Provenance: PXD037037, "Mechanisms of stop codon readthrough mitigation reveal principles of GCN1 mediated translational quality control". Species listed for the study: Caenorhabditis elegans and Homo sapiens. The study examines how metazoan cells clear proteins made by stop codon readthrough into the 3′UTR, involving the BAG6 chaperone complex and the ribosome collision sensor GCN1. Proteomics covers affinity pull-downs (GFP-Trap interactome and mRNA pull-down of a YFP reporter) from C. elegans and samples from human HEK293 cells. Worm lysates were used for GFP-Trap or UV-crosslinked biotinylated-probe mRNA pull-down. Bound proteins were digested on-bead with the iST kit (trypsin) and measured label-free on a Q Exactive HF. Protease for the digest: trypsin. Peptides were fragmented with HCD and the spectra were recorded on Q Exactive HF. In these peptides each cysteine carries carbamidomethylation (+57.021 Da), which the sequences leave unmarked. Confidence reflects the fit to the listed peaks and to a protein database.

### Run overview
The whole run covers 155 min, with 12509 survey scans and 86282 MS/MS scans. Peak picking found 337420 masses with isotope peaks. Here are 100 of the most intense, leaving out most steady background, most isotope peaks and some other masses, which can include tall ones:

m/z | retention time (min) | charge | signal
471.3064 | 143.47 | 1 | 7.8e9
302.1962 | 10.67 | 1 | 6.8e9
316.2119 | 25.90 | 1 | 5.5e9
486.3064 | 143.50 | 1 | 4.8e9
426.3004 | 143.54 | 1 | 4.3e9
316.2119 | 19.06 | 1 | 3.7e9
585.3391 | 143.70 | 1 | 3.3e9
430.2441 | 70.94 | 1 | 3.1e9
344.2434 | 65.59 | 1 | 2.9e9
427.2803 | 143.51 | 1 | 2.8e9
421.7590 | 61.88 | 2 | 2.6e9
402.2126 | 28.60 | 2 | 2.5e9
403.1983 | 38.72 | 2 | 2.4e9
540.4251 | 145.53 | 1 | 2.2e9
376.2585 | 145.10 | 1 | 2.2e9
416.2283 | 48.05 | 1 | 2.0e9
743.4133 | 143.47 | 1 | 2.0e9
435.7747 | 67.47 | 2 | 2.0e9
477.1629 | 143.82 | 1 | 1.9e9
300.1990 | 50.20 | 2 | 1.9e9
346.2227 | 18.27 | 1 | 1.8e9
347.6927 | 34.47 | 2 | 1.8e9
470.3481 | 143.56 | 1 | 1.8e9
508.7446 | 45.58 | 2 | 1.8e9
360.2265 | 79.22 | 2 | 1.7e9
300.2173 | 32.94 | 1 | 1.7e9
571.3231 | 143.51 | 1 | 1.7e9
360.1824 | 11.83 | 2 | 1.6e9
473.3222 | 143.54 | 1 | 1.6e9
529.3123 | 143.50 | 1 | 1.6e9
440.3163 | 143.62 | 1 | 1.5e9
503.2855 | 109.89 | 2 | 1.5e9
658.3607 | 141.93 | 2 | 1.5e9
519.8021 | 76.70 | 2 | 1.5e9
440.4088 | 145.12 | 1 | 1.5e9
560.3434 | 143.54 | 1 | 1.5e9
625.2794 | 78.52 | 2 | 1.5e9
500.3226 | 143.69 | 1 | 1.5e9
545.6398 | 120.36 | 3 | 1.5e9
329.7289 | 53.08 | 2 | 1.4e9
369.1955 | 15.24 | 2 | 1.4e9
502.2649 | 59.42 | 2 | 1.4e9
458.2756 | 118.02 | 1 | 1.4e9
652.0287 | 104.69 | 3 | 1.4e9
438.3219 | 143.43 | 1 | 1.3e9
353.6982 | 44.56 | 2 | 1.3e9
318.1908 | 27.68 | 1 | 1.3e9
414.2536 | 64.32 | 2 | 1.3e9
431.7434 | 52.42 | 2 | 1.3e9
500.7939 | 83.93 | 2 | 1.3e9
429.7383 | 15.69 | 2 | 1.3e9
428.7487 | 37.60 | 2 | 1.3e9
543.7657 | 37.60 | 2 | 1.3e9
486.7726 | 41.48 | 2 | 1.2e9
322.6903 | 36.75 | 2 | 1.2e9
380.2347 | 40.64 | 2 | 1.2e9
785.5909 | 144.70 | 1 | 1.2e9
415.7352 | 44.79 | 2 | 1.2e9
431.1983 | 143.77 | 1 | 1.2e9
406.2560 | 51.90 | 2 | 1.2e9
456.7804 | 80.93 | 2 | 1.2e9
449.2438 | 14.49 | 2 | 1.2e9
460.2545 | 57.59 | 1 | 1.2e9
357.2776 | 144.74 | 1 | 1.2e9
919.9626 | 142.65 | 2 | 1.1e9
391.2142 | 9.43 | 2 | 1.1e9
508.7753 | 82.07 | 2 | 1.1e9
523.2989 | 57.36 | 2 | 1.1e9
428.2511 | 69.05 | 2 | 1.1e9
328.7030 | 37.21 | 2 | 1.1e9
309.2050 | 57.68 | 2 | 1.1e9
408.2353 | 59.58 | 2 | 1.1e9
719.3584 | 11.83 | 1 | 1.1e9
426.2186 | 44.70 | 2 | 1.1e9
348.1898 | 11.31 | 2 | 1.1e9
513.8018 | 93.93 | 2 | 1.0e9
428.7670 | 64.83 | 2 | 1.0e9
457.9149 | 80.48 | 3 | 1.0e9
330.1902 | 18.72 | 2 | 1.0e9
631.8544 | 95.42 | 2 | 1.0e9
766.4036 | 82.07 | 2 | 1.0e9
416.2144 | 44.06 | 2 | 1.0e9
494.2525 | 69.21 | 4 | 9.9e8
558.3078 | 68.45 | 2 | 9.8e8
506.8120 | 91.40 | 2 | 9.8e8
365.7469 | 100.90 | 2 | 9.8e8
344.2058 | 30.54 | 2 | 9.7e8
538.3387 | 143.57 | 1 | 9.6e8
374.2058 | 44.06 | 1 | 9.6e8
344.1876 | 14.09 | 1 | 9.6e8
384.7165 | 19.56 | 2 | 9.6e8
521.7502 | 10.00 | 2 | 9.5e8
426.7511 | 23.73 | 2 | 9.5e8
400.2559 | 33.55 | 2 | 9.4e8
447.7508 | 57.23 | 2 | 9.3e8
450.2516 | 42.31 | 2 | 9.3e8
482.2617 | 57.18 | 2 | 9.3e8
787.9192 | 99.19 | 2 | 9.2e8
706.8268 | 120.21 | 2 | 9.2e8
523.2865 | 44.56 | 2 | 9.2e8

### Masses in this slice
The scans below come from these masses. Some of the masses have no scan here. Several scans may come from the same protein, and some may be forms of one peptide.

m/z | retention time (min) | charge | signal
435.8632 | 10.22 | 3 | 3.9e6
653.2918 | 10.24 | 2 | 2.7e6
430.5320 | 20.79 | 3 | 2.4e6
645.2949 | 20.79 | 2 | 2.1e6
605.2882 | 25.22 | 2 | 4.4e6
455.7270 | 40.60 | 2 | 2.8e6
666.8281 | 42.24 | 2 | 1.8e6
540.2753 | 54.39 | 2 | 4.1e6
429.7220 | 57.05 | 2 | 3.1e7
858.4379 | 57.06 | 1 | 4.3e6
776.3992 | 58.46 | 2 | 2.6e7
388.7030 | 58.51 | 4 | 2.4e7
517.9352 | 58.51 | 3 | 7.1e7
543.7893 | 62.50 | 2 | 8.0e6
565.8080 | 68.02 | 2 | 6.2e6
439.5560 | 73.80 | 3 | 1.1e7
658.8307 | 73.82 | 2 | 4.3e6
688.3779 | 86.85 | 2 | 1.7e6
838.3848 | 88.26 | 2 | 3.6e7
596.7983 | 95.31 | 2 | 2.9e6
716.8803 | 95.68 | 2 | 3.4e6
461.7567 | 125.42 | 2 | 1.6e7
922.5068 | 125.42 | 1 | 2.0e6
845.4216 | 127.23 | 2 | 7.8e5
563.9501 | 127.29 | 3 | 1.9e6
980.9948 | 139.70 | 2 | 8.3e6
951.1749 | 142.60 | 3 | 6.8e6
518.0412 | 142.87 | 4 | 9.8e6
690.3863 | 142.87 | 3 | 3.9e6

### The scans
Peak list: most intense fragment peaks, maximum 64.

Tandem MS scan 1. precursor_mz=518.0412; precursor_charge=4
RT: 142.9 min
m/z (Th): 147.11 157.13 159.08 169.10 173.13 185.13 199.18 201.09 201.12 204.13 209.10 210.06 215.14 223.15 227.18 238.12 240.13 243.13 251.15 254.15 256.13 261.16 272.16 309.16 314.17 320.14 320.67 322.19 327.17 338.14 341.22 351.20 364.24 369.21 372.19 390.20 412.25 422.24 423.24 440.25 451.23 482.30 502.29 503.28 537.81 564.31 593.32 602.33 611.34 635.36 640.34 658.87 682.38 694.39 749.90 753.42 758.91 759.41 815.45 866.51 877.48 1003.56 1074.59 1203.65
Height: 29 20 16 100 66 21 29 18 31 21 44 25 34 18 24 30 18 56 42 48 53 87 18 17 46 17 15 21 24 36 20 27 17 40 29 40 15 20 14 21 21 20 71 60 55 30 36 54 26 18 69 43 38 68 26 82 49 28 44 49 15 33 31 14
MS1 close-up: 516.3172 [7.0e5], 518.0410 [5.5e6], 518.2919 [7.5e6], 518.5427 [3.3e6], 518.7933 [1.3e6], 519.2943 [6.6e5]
Peptide: APASLLEALEAHLIHLEGGK
Reliability: 0.99
Protein: Phosphatidylinositol-binding clathrin assembly protein unc-11 (unc-11, Q9XZI6)
Assigned peaks:
m/z 169.10: b2
m/z 261.16: y3
m/z 753.42: b8
m/z 502.29: y9++
m/z 640.34: y6
m/z 694.39: y13++
m/z 173.13: int SL-CO
m/z 503.28: y5
m/z 243.13: int LE
m/z 537.81: y10++
m/z 602.33: b12++
m/z 256.13: int PAS
m/z 866.51: b9
m/z 758.91: y14++
m/z 254.15: int ASL-H2O
m/z 314.17: int LEA
m/z 815.45: y15++
m/z 209.10: int AH
m/z 658.87: b13++
m/z 251.15: int HL
m/z 390.20: y4
m/z 369.21: int PASL
m/z 682.38: b7
m/z 593.32: b12-H2O++
m/z 338.14: int EAH
m/z 215.14: int LE-CO
m/z 1003.56: y9
m/z 201.12: int SL
m/z 1074.59: y10
m/z 238.12: int PAS-H2O
m/z 199.18: int LL-CO
m/z 147.11: y1
m/z 372.19: y4-H2O
m/z 611.34: int PASLLE
m/z 749.90: y14-H2O++
m/z 227.18: int LL
m/z 327.17: b4
m/z 322.19: int AHL
m/z 440.25: b5
m/z 204.13: y2
m/z 451.23: int LEAH
m/z 185.13: int AL
m/z 422.24: b5-H2O
m/z 157.13: int AL-CO
m/z 482.30: int PASLL
m/z 240.13: b3
m/z 272.16: int ASL
m/z 201.09: int EA
m/z 223.15: int HL-CO
m/z 320.14: int EAH-H2O
m/z 364.24: int HLI
m/z 309.16: b4-H2O
m/z 159.08: int AS
m/z 320.67: y6++
m/z 412.25: a5
m/z 1203.65: b12

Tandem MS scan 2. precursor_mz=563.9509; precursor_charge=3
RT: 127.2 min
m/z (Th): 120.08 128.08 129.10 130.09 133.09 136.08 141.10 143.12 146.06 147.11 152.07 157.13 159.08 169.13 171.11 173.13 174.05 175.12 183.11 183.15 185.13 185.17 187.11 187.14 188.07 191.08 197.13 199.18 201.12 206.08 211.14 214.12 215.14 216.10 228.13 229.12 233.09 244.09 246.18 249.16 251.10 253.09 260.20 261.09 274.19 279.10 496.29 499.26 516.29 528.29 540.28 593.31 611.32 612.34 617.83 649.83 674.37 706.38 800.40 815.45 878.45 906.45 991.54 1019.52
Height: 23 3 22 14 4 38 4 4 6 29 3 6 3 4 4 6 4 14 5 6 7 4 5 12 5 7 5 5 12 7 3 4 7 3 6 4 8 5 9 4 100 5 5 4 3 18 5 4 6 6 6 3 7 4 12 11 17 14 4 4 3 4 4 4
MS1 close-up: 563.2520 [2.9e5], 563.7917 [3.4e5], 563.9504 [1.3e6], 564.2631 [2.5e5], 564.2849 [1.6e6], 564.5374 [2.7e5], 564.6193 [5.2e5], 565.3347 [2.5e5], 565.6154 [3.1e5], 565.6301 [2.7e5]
Peptide: DYLNEVRPYFM[+15.9949]VK
Reliability: 0.99
Protein: Probable glutathione S-transferase 7 (gst-7, P91253)
Assigned peaks:
m/z 251.10: a2
m/z 136.08: Imm-Y
m/z 147.11: y1
m/z 120.08: Imm-F
m/z 129.10: y1-H2O
m/z 279.10: b2
m/z 674.37: y11-CH4SO++
m/z 130.09: y1-NH3
m/z 706.38: y11++
m/z 617.83: y10-CH4SO++
m/z 201.12: int EV-CO
m/z 649.83: y10++
m/z 246.18: y2
m/z 516.29: int VRPY
m/z 228.13: int LN
m/z 540.28: y4
m/z 528.29: y8++
m/z 244.09: int NE
m/z 229.12: int EV
m/z 800.40: y6
m/z 499.26: int NEVR
m/z 261.09: b2-H2O
m/z 216.10: int NE-CO

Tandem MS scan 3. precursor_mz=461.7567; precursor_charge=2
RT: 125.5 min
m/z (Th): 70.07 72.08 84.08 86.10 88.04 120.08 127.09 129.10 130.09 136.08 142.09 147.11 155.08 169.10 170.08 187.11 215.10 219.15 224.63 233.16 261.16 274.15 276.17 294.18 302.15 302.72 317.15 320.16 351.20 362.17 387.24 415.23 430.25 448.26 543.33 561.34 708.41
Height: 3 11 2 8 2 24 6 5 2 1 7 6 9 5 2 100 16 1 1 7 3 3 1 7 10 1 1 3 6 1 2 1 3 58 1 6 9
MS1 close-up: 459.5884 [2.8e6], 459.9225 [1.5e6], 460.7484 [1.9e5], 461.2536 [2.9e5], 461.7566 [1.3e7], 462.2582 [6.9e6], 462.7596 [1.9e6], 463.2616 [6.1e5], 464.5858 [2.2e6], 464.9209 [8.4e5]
Peptide: DVFLPGFK
Reliability: 0.99
Protein: Probable glutathione S-transferase 7 (gst-7, P91253) (or a close relative)
Assigned peaks:
m/z 187.11: a2
m/z 448.26: y4
m/z 120.08: Imm-F
m/z 215.10: b2
m/z 72.08: Imm-V
m/z 302.15: int PGF
m/z 708.41: y6
m/z 155.08: int PG
m/z 86.10: Imm-L/I
m/z 294.18: y2
m/z 233.16: int FL-CO
m/z 127.09: int PG-CO
m/z 351.20: y3
m/z 147.11: y1
m/z 561.34: y5
m/z 129.10: y1-H2O
m/z 70.07: Imm-P
m/z 261.16: int FL
m/z 430.25: y4-H2O
m/z 88.04: a1
m/z 84.08: Imm-K-NH3
m/z 130.09: y1-NH3
m/z 362.17: b3
m/z 224.63: y4++
m/z 276.17: y2-H2O
m/z 415.23: int FLPG

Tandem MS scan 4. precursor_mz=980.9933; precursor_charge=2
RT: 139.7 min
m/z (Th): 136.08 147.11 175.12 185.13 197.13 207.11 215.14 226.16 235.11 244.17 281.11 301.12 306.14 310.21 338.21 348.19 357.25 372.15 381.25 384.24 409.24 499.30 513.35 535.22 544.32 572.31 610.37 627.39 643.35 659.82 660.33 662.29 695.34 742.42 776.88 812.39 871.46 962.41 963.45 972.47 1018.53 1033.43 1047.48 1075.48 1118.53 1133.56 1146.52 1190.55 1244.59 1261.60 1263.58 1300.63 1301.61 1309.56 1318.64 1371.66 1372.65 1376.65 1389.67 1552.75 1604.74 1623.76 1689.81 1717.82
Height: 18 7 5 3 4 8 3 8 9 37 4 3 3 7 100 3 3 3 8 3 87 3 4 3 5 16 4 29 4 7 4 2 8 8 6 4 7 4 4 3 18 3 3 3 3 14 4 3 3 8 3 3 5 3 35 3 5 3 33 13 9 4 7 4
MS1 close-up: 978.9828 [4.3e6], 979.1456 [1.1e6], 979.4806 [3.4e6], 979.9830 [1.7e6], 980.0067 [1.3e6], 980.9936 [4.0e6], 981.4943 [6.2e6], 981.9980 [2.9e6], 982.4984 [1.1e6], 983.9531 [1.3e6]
Peptide: [-17.0265]-QILAYAGQDFEDNRIPK
Reliability: 0.99
Protein: Probable glutathione S-transferase 7 (gst-7, P91253)
Assigned peaks:
m/z 338.21: b3
m/z 409.24: b4
m/z 244.17: y2
m/z 1318.64: y11
m/z 1389.67: y12
m/z 627.39: y5
m/z 136.08: Imm-Y
m/z 1018.53: y8
m/z 572.31: b5
m/z 1133.56: y9
m/z 1552.75: y13
m/z 235.11: int AY
m/z 1604.74: b14
m/z 226.16: y2-H2O
m/z 381.25: a4
m/z 695.34: y12++
m/z 742.42: y6
m/z 207.11: b2-H2O
m/z 871.46: y7
m/z 147.11: y1
m/z 310.21: a3
m/z 776.88: y13++
m/z 1372.65: y12-NH3
m/z 1301.61: y11-NH3
m/z 544.32: a5
m/z 643.35: b6
m/z 812.39: y14++
m/z 197.13: a2
m/z 513.35: y4
m/z 1717.82: b15
m/z 610.37: y5-NH3
m/z 301.12: int GQD
m/z 1244.59: y10-NH3
m/z 1300.63: y11-H2O
m/z 1371.66: y12-H2O
m/z 384.24: int NRI
m/z 972.47: precursor-NH3++
m/z 372.15: int AGQD
m/z 348.19: int LAY
m/z 357.25: y3
m/z 306.14: int AYA
m/z 185.13: int LA

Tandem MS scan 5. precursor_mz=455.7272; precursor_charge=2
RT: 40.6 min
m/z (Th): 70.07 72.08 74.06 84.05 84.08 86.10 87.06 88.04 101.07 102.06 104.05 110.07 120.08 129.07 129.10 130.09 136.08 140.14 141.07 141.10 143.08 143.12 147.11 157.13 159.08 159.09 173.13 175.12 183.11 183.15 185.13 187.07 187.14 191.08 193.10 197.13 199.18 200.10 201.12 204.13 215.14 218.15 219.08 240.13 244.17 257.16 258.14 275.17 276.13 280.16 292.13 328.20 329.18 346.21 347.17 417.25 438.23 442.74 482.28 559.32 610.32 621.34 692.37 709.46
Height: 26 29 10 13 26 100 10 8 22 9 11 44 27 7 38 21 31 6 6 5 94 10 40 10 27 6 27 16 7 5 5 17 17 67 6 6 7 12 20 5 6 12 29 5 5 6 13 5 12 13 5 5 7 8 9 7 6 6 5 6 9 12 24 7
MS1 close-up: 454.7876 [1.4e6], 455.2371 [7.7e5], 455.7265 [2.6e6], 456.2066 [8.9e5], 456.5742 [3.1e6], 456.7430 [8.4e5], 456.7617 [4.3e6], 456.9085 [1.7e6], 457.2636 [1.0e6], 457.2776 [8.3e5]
Peptide: SMAGFAQAK
Reliability: 0.99
Protein: GP-PDE domain-containing protein (CELE_T12B3.3, Q9UAW8)
Assigned peaks:
m/z 191.08: a2
m/z 147.11: y1
m/z 129.10: y1-H2O
m/z 219.08: b2
m/z 120.08: Imm-F
m/z 84.08: Imm-K-NH3
m/z 692.37: y7
m/z 101.07: Imm-Q
m/z 130.09: y1-NH3
m/z 201.12: y2-NH3
m/z 84.05: Imm-Q-NH3
m/z 621.34: y6
m/z 276.13: int AGF
m/z 218.15: y2
m/z 104.05: Imm-M
m/z 347.17: int FAQ
m/z 346.21: y3
m/z 417.25: y4
m/z 329.18: y3-NH3

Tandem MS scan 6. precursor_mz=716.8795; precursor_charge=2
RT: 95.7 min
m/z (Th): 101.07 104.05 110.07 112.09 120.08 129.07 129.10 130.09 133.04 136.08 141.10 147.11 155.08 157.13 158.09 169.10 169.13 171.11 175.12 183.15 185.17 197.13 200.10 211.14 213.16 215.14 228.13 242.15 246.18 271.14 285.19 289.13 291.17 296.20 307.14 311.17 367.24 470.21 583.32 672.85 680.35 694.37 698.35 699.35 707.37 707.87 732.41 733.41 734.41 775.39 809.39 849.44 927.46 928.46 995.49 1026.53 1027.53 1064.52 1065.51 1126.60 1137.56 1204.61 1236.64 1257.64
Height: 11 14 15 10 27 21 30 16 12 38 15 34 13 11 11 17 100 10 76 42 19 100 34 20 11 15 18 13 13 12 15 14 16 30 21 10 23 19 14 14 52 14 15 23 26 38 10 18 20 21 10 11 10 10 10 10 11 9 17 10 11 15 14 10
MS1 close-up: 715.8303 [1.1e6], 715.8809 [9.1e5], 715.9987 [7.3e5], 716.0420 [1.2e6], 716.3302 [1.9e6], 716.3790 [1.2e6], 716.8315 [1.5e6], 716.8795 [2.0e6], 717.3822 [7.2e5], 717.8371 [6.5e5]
Peptide: PVVAASVEPLYCK
Reliability: 0.99
Protein: C2H2-type domain-containing protein (znf-622, Q18037)
Assigned peaks:
m/z 197.13: b2
m/z 169.13: a2
m/z 680.35: y5
m/z 707.87: precursor-H2O++
m/z 136.08: Imm-Y
m/z 147.11: y1
m/z 296.20: b3
m/z 129.10: y1-H2O
m/z 367.24: b4
m/z 307.14: y2
m/z 470.21: y3
m/z 130.09: y1-NH3
m/z 1236.64: y11
m/z 289.13: y2-H2O
m/z 242.15: int VAA
m/z 133.04: Imm-C(cam)
m/z 1137.56: y10
m/z 1126.60: b11
m/z 995.49: y8
m/z 809.39: y6

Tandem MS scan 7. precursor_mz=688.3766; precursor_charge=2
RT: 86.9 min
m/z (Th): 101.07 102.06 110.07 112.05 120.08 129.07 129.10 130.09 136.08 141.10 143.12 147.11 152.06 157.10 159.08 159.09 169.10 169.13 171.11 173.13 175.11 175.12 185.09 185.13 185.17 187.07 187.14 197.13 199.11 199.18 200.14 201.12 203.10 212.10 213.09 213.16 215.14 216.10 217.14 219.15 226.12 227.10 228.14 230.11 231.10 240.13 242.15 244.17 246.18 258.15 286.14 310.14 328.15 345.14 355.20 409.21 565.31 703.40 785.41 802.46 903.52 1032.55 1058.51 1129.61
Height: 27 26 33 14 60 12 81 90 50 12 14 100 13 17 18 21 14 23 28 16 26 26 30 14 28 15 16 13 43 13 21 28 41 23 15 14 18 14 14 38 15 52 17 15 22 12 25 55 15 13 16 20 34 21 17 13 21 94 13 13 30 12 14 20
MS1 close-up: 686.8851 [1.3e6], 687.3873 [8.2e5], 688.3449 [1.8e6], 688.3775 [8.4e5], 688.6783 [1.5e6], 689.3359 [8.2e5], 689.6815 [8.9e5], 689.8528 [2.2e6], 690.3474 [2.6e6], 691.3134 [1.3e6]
Peptide: FVPETVPASSTLK
Reliability: 0.85
Alternatives: something else, 0.15
Protein: Rab proteins geranylgeranyltransferase component A 1 (rep-1, Q9BKQ5)
Assigned peaks:
m/z 147.11: y1
m/z 703.40: y7
m/z 130.09: y1-NH3
m/z 129.10: y1-H2O
m/z 120.08: Imm-F
m/z 219.15: a2
m/z 328.15: int PET
m/z 903.52: y9
m/z 102.06: Imm-E
m/z 565.31: y11++
m/z 310.14: int PET-H2O
m/z 1129.61: y11
m/z 355.20: int VPAS
m/z 802.46: y8
m/z 1032.55: y10

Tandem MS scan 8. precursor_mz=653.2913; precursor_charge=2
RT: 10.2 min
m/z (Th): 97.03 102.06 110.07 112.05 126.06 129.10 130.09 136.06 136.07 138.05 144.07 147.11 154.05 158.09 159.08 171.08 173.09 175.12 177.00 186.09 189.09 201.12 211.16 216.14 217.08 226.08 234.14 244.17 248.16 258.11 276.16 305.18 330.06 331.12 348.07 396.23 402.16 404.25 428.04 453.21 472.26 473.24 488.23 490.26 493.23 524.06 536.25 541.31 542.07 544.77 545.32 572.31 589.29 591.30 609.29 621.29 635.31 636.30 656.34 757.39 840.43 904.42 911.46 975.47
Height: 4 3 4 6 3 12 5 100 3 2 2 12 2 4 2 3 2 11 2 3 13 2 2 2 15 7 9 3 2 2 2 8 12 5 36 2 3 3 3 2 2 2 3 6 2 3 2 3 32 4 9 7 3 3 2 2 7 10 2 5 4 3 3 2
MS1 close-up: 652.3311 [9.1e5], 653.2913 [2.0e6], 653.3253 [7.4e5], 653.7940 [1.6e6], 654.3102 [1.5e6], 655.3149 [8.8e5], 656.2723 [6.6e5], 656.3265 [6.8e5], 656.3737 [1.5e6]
Peptide: SENAM[+15.9949]TDHVASK
Reliability: 0.99
Protein: C2H2-type domain-containing protein (znf-622, Q18037)
Assigned peaks:
m/z 217.08: b2
m/z 189.09: a2
m/z 147.11: y1
m/z 129.10: y1-H2O
m/z 234.14: y2
m/z 305.18: y3
m/z 130.09: y1-NH3
m/z 331.12: b3
m/z 757.39: y7
m/z 110.07: Imm-H
m/z 102.06: Imm-E
m/z 541.31: y5
m/z 402.16: b4
m/z 904.42: y8
m/z 404.25: y4
m/z 911.46: y9-CH4SO
m/z 488.23: y9++
m/z 621.29: precursor-CH4SO++
m/z 975.47: y9
m/z 216.14: y2-H2O
m/z 536.25: y10-H2O++
m/z 656.34: y6

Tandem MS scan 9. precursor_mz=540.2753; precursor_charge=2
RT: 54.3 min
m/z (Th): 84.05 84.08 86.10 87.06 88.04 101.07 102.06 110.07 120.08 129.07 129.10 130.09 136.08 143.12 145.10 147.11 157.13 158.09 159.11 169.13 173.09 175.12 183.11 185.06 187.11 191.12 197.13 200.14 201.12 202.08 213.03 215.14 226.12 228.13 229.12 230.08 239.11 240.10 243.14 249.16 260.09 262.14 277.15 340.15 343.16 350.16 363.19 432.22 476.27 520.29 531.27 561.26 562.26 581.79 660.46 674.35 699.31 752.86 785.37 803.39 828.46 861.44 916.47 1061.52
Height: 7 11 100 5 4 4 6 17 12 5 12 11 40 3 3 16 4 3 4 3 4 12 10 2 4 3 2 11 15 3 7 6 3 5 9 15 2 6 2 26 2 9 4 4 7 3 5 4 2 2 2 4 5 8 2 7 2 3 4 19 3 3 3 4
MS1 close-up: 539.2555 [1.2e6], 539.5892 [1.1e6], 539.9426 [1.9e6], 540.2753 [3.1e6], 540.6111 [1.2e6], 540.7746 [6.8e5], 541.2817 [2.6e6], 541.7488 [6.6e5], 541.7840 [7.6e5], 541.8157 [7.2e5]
Peptide: YIELEQER
Reliability: 0.85
Alternatives: something else, 0.15
Protein: Phosphatidylinositol-binding clathrin assembly protein unc-11 (unc-11, Q9XZI6)
Assigned peaks:
m/z 86.10: Imm-L/I
m/z 136.08: Imm-Y
m/z 249.16: a2
m/z 803.39: y6
m/z 175.12: y1
m/z 84.05: Imm-E-H2O
m/z 674.35: y5
m/z 102.06: Imm-E
m/z 215.14: int IE-CO
m/z 101.07: Imm-Q
m/z 785.37: y6-H2O
m/z 432.22: y3
m/z 561.26: y4
m/z 277.15: b2
m/z 916.47: y7
m/z 158.09: y1-NH3
m/z 243.14: int IE
m/z 531.27: precursor-H2O++

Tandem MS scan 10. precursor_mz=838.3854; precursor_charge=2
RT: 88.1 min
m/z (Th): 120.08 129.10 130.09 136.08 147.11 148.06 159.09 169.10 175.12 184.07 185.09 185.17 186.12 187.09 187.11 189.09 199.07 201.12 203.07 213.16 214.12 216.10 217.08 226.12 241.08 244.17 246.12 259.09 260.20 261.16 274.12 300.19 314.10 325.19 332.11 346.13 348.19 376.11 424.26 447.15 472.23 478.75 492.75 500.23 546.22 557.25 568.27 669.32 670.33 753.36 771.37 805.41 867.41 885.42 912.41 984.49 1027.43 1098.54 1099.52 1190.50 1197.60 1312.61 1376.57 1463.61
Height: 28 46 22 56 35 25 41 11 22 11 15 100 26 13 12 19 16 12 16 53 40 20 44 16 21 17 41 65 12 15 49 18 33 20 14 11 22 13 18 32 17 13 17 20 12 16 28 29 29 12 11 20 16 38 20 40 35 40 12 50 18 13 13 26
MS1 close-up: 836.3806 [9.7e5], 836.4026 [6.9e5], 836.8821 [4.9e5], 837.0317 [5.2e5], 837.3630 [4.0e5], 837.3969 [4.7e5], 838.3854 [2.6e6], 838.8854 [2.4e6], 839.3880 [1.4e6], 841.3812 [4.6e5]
Peptide: no confident match

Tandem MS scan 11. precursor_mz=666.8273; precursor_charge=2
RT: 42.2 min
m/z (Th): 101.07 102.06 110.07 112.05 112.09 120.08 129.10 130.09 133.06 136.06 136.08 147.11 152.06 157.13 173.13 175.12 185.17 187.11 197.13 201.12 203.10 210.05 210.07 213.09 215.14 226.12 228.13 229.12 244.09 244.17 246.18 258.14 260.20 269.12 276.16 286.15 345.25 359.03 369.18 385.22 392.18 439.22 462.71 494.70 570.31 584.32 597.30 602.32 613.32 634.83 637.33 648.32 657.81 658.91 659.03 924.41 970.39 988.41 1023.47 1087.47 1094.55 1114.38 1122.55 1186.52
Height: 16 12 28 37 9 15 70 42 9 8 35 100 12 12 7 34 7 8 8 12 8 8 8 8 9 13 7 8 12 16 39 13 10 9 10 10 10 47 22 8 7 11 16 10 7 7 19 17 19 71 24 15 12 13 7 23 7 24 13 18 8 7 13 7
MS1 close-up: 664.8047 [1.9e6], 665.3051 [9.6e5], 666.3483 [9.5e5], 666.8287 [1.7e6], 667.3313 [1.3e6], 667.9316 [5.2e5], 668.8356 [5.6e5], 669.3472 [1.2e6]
Peptide: ERVPDM[+15.9949]EDVVK
Reliability: 0.99
Protein: GP-PDE domain-containing protein (CELE_T12B3.3, Q9UAW8)
Assigned peaks:
m/z 147.11: y1
m/z 634.83: precursor-CH4SO++
m/z 129.10: y1-H2O
m/z 130.09: y1-NH3
m/z 246.18: y2
m/z 988.41: b8
m/z 924.41: b8-CH4SO
m/z 597.30: b5
m/z 1087.47: b9
m/z 1023.47: b9-CH4SO
m/z 1122.55: b10-CH4SO
m/z 102.06: a1
m/z 345.25: y3
m/z 494.70: b8++
m/z 286.15: b2
m/z 269.12: b2-NH3
m/z 112.09: Imm-R-NH3
m/z 385.22: b3
m/z 970.39: b8-H2O

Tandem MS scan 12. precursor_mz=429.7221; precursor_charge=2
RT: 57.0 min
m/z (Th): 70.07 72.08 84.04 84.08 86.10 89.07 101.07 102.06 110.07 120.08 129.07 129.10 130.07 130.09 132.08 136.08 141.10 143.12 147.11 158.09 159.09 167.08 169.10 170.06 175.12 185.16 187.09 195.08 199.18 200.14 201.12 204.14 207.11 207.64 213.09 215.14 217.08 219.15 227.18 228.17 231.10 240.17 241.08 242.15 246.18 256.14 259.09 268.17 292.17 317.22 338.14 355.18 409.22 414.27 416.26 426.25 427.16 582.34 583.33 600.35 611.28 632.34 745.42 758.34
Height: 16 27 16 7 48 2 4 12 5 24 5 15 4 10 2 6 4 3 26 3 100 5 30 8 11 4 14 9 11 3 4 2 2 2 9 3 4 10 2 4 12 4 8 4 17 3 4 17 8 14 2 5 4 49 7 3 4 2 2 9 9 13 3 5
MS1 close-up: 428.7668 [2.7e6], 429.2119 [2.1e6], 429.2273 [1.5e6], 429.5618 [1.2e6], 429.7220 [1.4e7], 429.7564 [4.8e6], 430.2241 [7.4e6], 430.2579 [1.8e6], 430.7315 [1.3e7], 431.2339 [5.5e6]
Peptide: EEWPAVK
Reliability: 0.99
Protein: Probable glutathione S-transferase 7 (gst-7, P91253)
Assigned peaks:
m/z 159.09: Imm-W
m/z 414.27: y4
m/z 169.10: int PA
m/z 72.08: Imm-V
m/z 147.11: y1
m/z 246.18: y2
m/z 268.17: int PAV
m/z 70.07: Imm-P
m/z 84.04: Imm-E-H2O
m/z 129.10: y1-H2O
m/z 317.22: y3
m/z 102.06: a1
m/z 231.10: a2
m/z 130.09: y1-NH3
m/z 600.35: y5
m/z 292.17: y5-NH3++
m/z 241.08: b2-H2O
m/z 84.08: Imm-K-NH3
m/z 355.18: int WPA
m/z 141.10: int PA-CO
m/z 228.17: y2-H2O
m/z 259.09: b2
m/z 427.16: b3-H2O
m/z 583.33: y5-NH3
m/z 207.64: y4++

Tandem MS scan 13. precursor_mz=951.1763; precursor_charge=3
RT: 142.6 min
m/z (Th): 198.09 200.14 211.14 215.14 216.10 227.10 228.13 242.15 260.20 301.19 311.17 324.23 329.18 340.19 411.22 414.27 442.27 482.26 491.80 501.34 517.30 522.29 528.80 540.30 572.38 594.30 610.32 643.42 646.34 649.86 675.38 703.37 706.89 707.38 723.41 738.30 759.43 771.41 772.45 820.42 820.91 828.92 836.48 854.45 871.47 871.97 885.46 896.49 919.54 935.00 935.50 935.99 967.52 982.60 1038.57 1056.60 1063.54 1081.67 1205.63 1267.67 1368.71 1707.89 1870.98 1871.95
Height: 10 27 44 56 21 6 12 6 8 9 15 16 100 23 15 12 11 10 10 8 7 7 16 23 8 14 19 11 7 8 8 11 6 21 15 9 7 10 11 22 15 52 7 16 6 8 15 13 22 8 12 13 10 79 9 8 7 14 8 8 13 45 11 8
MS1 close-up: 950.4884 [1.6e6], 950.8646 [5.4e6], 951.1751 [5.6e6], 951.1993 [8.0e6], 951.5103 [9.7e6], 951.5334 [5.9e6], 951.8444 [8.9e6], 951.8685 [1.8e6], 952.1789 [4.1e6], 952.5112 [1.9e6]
Peptide: TLNIPILTDYPELTTQAAHLEELQK
Reliability: 0.98
Protein: GP-PDE domain-containing protein (CELE_T12B3.3, Q9UAW8)
Assigned peaks:
m/z 329.18: b3
m/z 215.14: b2
m/z 1707.89: y15
m/z 540.30: int PILTD
m/z 340.19: int PEL
m/z 324.23: int IPI
m/z 854.45: y15++
m/z 311.17: b3-H2O
m/z 935.99: y16++
m/z 896.49: y7
m/z 1368.71: y12
m/z 414.27: a4
m/z 703.37: int PILTDY
m/z 1870.98: y16
m/z 442.27: b4
m/z 967.52: y8
m/z 1038.57: y9
m/z 301.19: a3
m/z 1205.63: y21++
m/z 1267.67: y11
m/z 522.29: b5-NH3
m/z 759.43: y6
m/z 646.34: y5
m/z 517.30: y4

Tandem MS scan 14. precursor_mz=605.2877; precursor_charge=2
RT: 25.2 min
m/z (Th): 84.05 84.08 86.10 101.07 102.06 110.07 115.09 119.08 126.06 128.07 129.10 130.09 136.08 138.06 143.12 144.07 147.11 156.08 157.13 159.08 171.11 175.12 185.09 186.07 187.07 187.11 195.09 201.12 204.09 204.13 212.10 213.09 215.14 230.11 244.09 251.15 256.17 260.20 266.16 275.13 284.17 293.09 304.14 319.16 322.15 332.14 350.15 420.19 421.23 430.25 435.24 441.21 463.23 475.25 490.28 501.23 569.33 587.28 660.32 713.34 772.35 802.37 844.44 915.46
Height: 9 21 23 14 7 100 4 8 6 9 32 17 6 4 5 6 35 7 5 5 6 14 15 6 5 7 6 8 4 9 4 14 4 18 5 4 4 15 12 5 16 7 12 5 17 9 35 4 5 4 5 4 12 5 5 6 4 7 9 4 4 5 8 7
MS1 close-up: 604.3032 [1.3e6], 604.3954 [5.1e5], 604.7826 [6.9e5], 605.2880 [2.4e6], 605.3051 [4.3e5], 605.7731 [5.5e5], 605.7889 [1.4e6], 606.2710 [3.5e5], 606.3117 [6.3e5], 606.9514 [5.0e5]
Peptide: no confident match

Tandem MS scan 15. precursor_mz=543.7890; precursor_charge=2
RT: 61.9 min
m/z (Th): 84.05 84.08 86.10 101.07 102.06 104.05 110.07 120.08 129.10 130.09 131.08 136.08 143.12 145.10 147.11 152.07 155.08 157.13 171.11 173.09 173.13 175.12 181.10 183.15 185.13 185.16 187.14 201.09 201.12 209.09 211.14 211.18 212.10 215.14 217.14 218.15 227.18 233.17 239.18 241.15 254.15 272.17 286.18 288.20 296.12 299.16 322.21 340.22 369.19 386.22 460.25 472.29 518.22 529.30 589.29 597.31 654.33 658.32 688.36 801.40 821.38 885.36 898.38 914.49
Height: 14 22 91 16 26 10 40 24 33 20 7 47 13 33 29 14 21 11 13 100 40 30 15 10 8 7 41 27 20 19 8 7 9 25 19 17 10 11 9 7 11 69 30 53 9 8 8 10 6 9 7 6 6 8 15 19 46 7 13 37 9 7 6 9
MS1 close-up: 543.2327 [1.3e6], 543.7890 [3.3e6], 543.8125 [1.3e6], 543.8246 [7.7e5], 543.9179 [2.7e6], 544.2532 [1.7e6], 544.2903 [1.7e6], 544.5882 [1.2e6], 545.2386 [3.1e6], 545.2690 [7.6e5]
Peptide: TALFGPNPNR
Reliability: 0.99
Protein: V-type proton ATPase subunit E (vha-8, Q95X44)
Assigned peaks:
m/z 173.09: b2
m/z 86.10: Imm-L/I
m/z 654.33: y6
m/z 801.40: y7
m/z 145.10: a2
m/z 175.12: y1
m/z 286.18: b3
m/z 120.08: Imm-F
m/z 155.08: b2-H2O
m/z 597.31: y5
m/z 914.49: y8
m/z 386.22: y3
m/z 299.16: y5++
m/z 369.19: y3-NH3

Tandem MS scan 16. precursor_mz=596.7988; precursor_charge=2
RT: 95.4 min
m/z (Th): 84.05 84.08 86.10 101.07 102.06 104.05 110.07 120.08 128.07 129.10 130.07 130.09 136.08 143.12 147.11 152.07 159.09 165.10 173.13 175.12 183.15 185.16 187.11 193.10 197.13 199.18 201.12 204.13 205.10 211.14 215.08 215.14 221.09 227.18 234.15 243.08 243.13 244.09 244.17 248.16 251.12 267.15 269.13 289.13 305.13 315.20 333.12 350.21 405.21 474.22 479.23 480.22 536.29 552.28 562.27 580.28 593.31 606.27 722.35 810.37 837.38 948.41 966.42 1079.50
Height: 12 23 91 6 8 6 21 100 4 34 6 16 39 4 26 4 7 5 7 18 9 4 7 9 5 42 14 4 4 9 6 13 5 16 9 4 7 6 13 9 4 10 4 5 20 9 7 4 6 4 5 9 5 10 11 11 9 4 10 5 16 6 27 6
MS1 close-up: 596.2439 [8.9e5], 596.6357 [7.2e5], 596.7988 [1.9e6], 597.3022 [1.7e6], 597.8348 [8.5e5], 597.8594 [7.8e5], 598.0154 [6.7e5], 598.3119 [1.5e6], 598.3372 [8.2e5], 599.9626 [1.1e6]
Peptide: LLEDELSSMR
Reliability: 0.99
Protein: UDP-glucuronate decarboxylase (sqv-1, G5EF65)
Assigned peaks:
m/z 86.10: Imm-L/I
m/z 199.18: a2
m/z 966.42: y8
m/z 175.12: y1
m/z 227.18: b2
m/z 837.38: y7
m/z 84.05: Imm-E-H2O
m/z 722.35: y6
m/z 593.31: y5
m/z 480.22: y4
m/z 102.06: Imm-E
m/z 104.05: Imm-M
m/z 1079.50: y9
m/z 948.41: y8-H2O
m/z 289.13: y2-NH3

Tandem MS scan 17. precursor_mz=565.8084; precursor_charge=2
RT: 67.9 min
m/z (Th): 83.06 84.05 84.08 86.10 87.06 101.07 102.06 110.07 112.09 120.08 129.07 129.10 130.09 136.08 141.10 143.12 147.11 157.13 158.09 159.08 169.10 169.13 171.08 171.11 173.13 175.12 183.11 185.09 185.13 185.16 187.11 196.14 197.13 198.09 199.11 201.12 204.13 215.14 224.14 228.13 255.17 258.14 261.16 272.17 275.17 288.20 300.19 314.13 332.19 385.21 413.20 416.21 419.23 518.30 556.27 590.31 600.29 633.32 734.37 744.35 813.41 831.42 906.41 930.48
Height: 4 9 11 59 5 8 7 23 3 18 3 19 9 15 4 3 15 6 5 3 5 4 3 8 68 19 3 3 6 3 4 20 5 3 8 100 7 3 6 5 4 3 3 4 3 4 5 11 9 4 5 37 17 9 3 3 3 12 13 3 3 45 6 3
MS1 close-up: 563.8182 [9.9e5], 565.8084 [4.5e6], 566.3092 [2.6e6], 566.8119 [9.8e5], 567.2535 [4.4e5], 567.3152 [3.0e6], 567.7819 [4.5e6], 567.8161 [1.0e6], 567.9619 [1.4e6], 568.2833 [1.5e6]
Peptide: SLVPTDVSGAGK
Reliability: 0.99
Protein: DeHydrogenases, Short chain (CELE_H04M03.3, Q9TYR0)
Assigned peaks:
m/z 201.12: b2
m/z 173.13: a2
m/z 86.10: Imm-L/I
m/z 831.42: y9
m/z 416.21: y9++
m/z 129.10: y1-H2O
m/z 419.23: y5
m/z 147.11: y1
m/z 734.37: y8
m/z 633.32: y7
m/z 314.13: int PTD
m/z 84.08: Imm-K-NH3
m/z 332.19: y4
m/z 130.09: y1-NH3
m/z 518.30: y6
m/z 171.11: int PT-CO
m/z 101.07: int GA-CO
m/z 199.11: int PT
m/z 204.13: y2
m/z 300.19: b3
m/z 413.20: int VPTD
m/z 197.13: int VP
m/z 169.13: int VP-CO
m/z 187.11: y2-NH3
m/z 258.14: y3-NH3
m/z 183.11: b2-H2O
m/z 813.41: y9-H2O
m/z 275.17: y3
m/z 930.48: y10
m/z 129.07: int GA

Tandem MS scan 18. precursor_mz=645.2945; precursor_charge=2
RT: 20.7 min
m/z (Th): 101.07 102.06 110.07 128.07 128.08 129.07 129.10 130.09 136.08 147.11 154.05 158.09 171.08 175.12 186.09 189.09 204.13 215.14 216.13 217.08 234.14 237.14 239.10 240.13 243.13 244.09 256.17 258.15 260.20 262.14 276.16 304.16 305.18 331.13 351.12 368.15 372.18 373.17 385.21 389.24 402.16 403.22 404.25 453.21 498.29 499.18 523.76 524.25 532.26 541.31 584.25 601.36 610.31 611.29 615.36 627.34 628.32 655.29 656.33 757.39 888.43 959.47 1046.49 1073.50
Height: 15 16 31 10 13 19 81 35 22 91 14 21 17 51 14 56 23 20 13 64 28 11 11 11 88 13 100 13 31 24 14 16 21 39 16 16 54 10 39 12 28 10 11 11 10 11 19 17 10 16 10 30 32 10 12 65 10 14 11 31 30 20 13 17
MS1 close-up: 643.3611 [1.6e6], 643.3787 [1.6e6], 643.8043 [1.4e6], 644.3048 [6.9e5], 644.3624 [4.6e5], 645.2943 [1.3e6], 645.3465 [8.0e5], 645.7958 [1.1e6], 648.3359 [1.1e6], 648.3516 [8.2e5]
Relative to scan 8, the neutral mass is about 15.99 Da lighter. Shared peaks include scan 8's b4, y1, y2, y3, y4, y5, y6 and y7. Moved by the same mass: that scan's y8 to 888.43, y9 to 959.47.
Peptide: SENAMTDHVASK
Reliability: 0.99
Protein: C2H2-type domain-containing protein (znf-622, Q18037)
Assigned peaks:
m/z 147.11: y1
m/z 129.10: y1-H2O
m/z 217.08: b2
m/z 189.09: a2
m/z 331.13: b3
m/z 130.09: y1-NH3
m/z 757.39: y7
m/z 110.07: Imm-H
m/z 888.43: y8
m/z 402.16: b4
m/z 234.14: y2
m/z 305.18: y3
m/z 959.47: y9
m/z 1073.50: y10
m/z 541.31: y5
m/z 102.06: Imm-E
m/z 216.13: y2-H2O
m/z 258.15: int VAS
m/z 240.13: int VAS-H2O
m/z 453.21: int TDHV
m/z 656.33: y6
m/z 404.25: y4

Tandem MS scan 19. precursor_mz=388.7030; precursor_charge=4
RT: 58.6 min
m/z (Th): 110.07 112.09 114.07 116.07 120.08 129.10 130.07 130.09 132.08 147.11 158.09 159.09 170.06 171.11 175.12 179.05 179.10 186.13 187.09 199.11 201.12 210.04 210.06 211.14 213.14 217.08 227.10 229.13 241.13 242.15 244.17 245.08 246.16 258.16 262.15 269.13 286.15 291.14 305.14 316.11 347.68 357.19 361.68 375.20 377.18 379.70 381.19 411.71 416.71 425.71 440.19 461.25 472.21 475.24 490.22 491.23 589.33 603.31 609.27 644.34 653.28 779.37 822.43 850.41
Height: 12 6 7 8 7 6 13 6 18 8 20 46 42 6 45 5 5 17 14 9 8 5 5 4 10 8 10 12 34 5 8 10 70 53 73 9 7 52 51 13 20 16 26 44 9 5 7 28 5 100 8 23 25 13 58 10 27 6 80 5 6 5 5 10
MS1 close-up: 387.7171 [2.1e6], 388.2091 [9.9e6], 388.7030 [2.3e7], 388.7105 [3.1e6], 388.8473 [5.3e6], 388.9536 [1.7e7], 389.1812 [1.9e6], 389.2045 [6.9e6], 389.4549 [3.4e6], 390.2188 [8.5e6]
Peptide: AREDHIGAVLDEAR
Reliability: 0.99
Protein: V-type proton ATPase subunit E (vha-8, Q95X44)
Assigned peaks:
m/z 425.71: b8++
m/z 609.27: b5
m/z 246.16: y2
m/z 490.22: y4
m/z 305.14: b5++
m/z 175.12: y1
m/z 375.20: y3
m/z 361.68: b6++
m/z 472.21: b4
m/z 158.09: y1-NH3
m/z 357.19: b3
m/z 475.24: b9++
m/z 229.13: y2-NH3
m/z 110.07: Imm-H
m/z 850.41: b8
m/z 245.08: int ED
m/z 217.08: int ED-CO
m/z 381.19: b7-H2O++
m/z 603.31: y5
m/z 171.11: int IG
m/z 112.09: Imm-R-NH3
m/z 779.37: b7
m/z 179.10: b3++
m/z 416.71: b8-H2O++
m/z 242.15: int IGA

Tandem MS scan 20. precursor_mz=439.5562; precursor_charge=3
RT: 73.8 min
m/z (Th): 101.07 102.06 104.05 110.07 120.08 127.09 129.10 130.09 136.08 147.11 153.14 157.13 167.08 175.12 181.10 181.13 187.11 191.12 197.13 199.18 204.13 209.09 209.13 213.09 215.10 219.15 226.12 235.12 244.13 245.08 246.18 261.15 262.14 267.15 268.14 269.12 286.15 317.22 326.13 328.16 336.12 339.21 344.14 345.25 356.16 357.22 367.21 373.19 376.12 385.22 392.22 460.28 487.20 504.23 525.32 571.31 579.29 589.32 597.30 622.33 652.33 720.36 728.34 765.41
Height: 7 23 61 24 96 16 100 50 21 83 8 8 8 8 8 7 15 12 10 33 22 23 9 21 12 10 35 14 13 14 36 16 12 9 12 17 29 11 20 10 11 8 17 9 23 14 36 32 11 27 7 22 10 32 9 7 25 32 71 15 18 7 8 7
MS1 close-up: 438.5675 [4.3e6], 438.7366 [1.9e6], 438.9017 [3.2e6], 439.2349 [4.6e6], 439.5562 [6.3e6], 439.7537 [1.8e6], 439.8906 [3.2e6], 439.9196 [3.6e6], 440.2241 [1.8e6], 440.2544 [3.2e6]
Against scan 11, the neutral mass is about 15.99 Da lighter. Recurring here: that scan's b2, b3, b5, y1, y2 and y3.
Peptide: ERVPDMEDVVK
Reliability: 0.99
Protein: GP-PDE domain-containing protein (CELE_T12B3.3, Q9UAW8)
Assigned peaks:
m/z 129.10: y1-H2O
m/z 147.11: y1
m/z 597.30: b5
m/z 104.05: Imm-M
m/z 130.09: y1-NH3
m/z 367.21: b3-H2O
m/z 246.18: y2
m/z 589.32: y5
m/z 286.15: b2
m/z 385.22: b3
m/z 579.29: b5-H2O
m/z 102.06: a1
m/z 356.16: b6-NH3++
m/z 460.28: y4
m/z 213.09: int PD
m/z 326.13: int EDV-H2O
m/z 344.14: int EDV
m/z 269.12: b2-NH3
m/z 187.11: int DV-CO
m/z 357.22: a3
m/z 245.08: int ED
m/z 215.10: int DV
m/z 268.14: b2-H2O
m/z 376.12: int DME
m/z 197.13: int VP
m/z 345.25: y3
m/z 728.34: b6
m/z 571.31: y5-H2O
m/z 720.36: y6

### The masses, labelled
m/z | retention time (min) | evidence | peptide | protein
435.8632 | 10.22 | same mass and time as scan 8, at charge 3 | SENAM[+15.9949]TDHVASK | znf-622
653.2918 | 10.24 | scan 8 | SENAM[+15.9949]TDHVASK | znf-622
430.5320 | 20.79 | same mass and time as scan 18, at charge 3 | SENAMTDHVASK | znf-622
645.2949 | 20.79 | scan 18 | SENAMTDHVASK | znf-622
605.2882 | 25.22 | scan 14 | not assigned | -
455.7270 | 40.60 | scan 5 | SMAGFAQAK | GP-PDE domain-containing protein (Q9UAW8)
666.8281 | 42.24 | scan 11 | ERVPDM[+15.9949]EDVVK | GP-PDE domain-containing protein (Q9UAW8)
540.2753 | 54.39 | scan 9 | YIELEQER | unc-11
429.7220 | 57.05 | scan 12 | EEWPAVK | gst-7
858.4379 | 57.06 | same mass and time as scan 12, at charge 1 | EEWPAVK | gst-7
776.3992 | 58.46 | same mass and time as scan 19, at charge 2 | AREDHIGAVLDEAR | vha-8
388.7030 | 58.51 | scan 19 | AREDHIGAVLDEAR | vha-8
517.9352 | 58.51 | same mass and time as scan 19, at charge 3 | AREDHIGAVLDEAR | vha-8
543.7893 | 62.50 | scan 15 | TALFGPNPNR | vha-8
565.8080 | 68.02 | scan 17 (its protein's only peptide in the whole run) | SLVPTDVSGAGK | DeHydrogenases, Short chain (Q9TYR0) (rests on one peptide)
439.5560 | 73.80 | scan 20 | ERVPDMEDVVK | GP-PDE domain-containing protein (Q9UAW8)
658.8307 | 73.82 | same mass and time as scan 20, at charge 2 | ERVPDMEDVVK | GP-PDE domain-containing protein (Q9UAW8)
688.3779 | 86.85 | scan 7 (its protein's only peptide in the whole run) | FVPETVPASSTLK | rep-1 (rests on one peptide)
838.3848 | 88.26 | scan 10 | not assigned | -
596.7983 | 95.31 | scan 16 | LLEDELSSMR | sqv-1
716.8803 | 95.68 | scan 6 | PVVAASVEPLYCK | znf-622
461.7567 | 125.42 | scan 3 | DVFLPGFK | gst-7 (or a close relative)
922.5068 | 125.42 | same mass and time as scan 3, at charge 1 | DVFLPGFK | gst-7 (or a close relative)
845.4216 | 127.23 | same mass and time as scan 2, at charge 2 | DYLNEVRPYFM[+15.9949]VK | gst-7
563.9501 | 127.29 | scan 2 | DYLNEVRPYFM[+15.9949]VK | gst-7
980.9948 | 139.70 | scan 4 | [-17.0265]-QILAYAGQDFEDNRIPK | gst-7
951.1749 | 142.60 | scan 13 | TLNIPILTDYPELTTQAAHLEELQK | GP-PDE domain-containing protein (Q9UAW8)
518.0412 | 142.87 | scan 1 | APASLLEALEAHLIHLEGGK | unc-11
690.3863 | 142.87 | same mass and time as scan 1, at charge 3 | APASLLEALEAHLIHLEGGK | unc-11

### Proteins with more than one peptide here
- Scans 1 and 9: 2 peptides of Phosphatidylinositol-binding clathrin assembly protein unc-11 (unc-11, Q9XZI6). These scans cover residues 287-306 and 342-349 of its 586 residues.
- Scans 2, 3, 4 and 12: 4 peptides of Probable glutathione S-transferase 7 (gst-7, P91253). These scans cover residues 20-43, 97-109 and 123-130 of its 206 residues. 1 of the peptides could also come from a close relative.
- Scans 5, 11, 13 and 20: 3 peptides of GP-PDE domain-containing protein (CELE_T12B3.3, Q9UAW8). These scans cover residues 79-87, 158-168 and 319-343 of its 356 residues.
- Scans 6, 8 and 18: 2 peptides of C2H2-type domain-containing protein (znf-622, Q18037). These scans cover residues 62-74 and 82-93 of its 375 residues.
- Scans 15 and 19: 2 peptides of V-type proton ATPase subunit E (vha-8, Q95X44). These scans cover residues 86-99 and 213-222 of its 226 residues.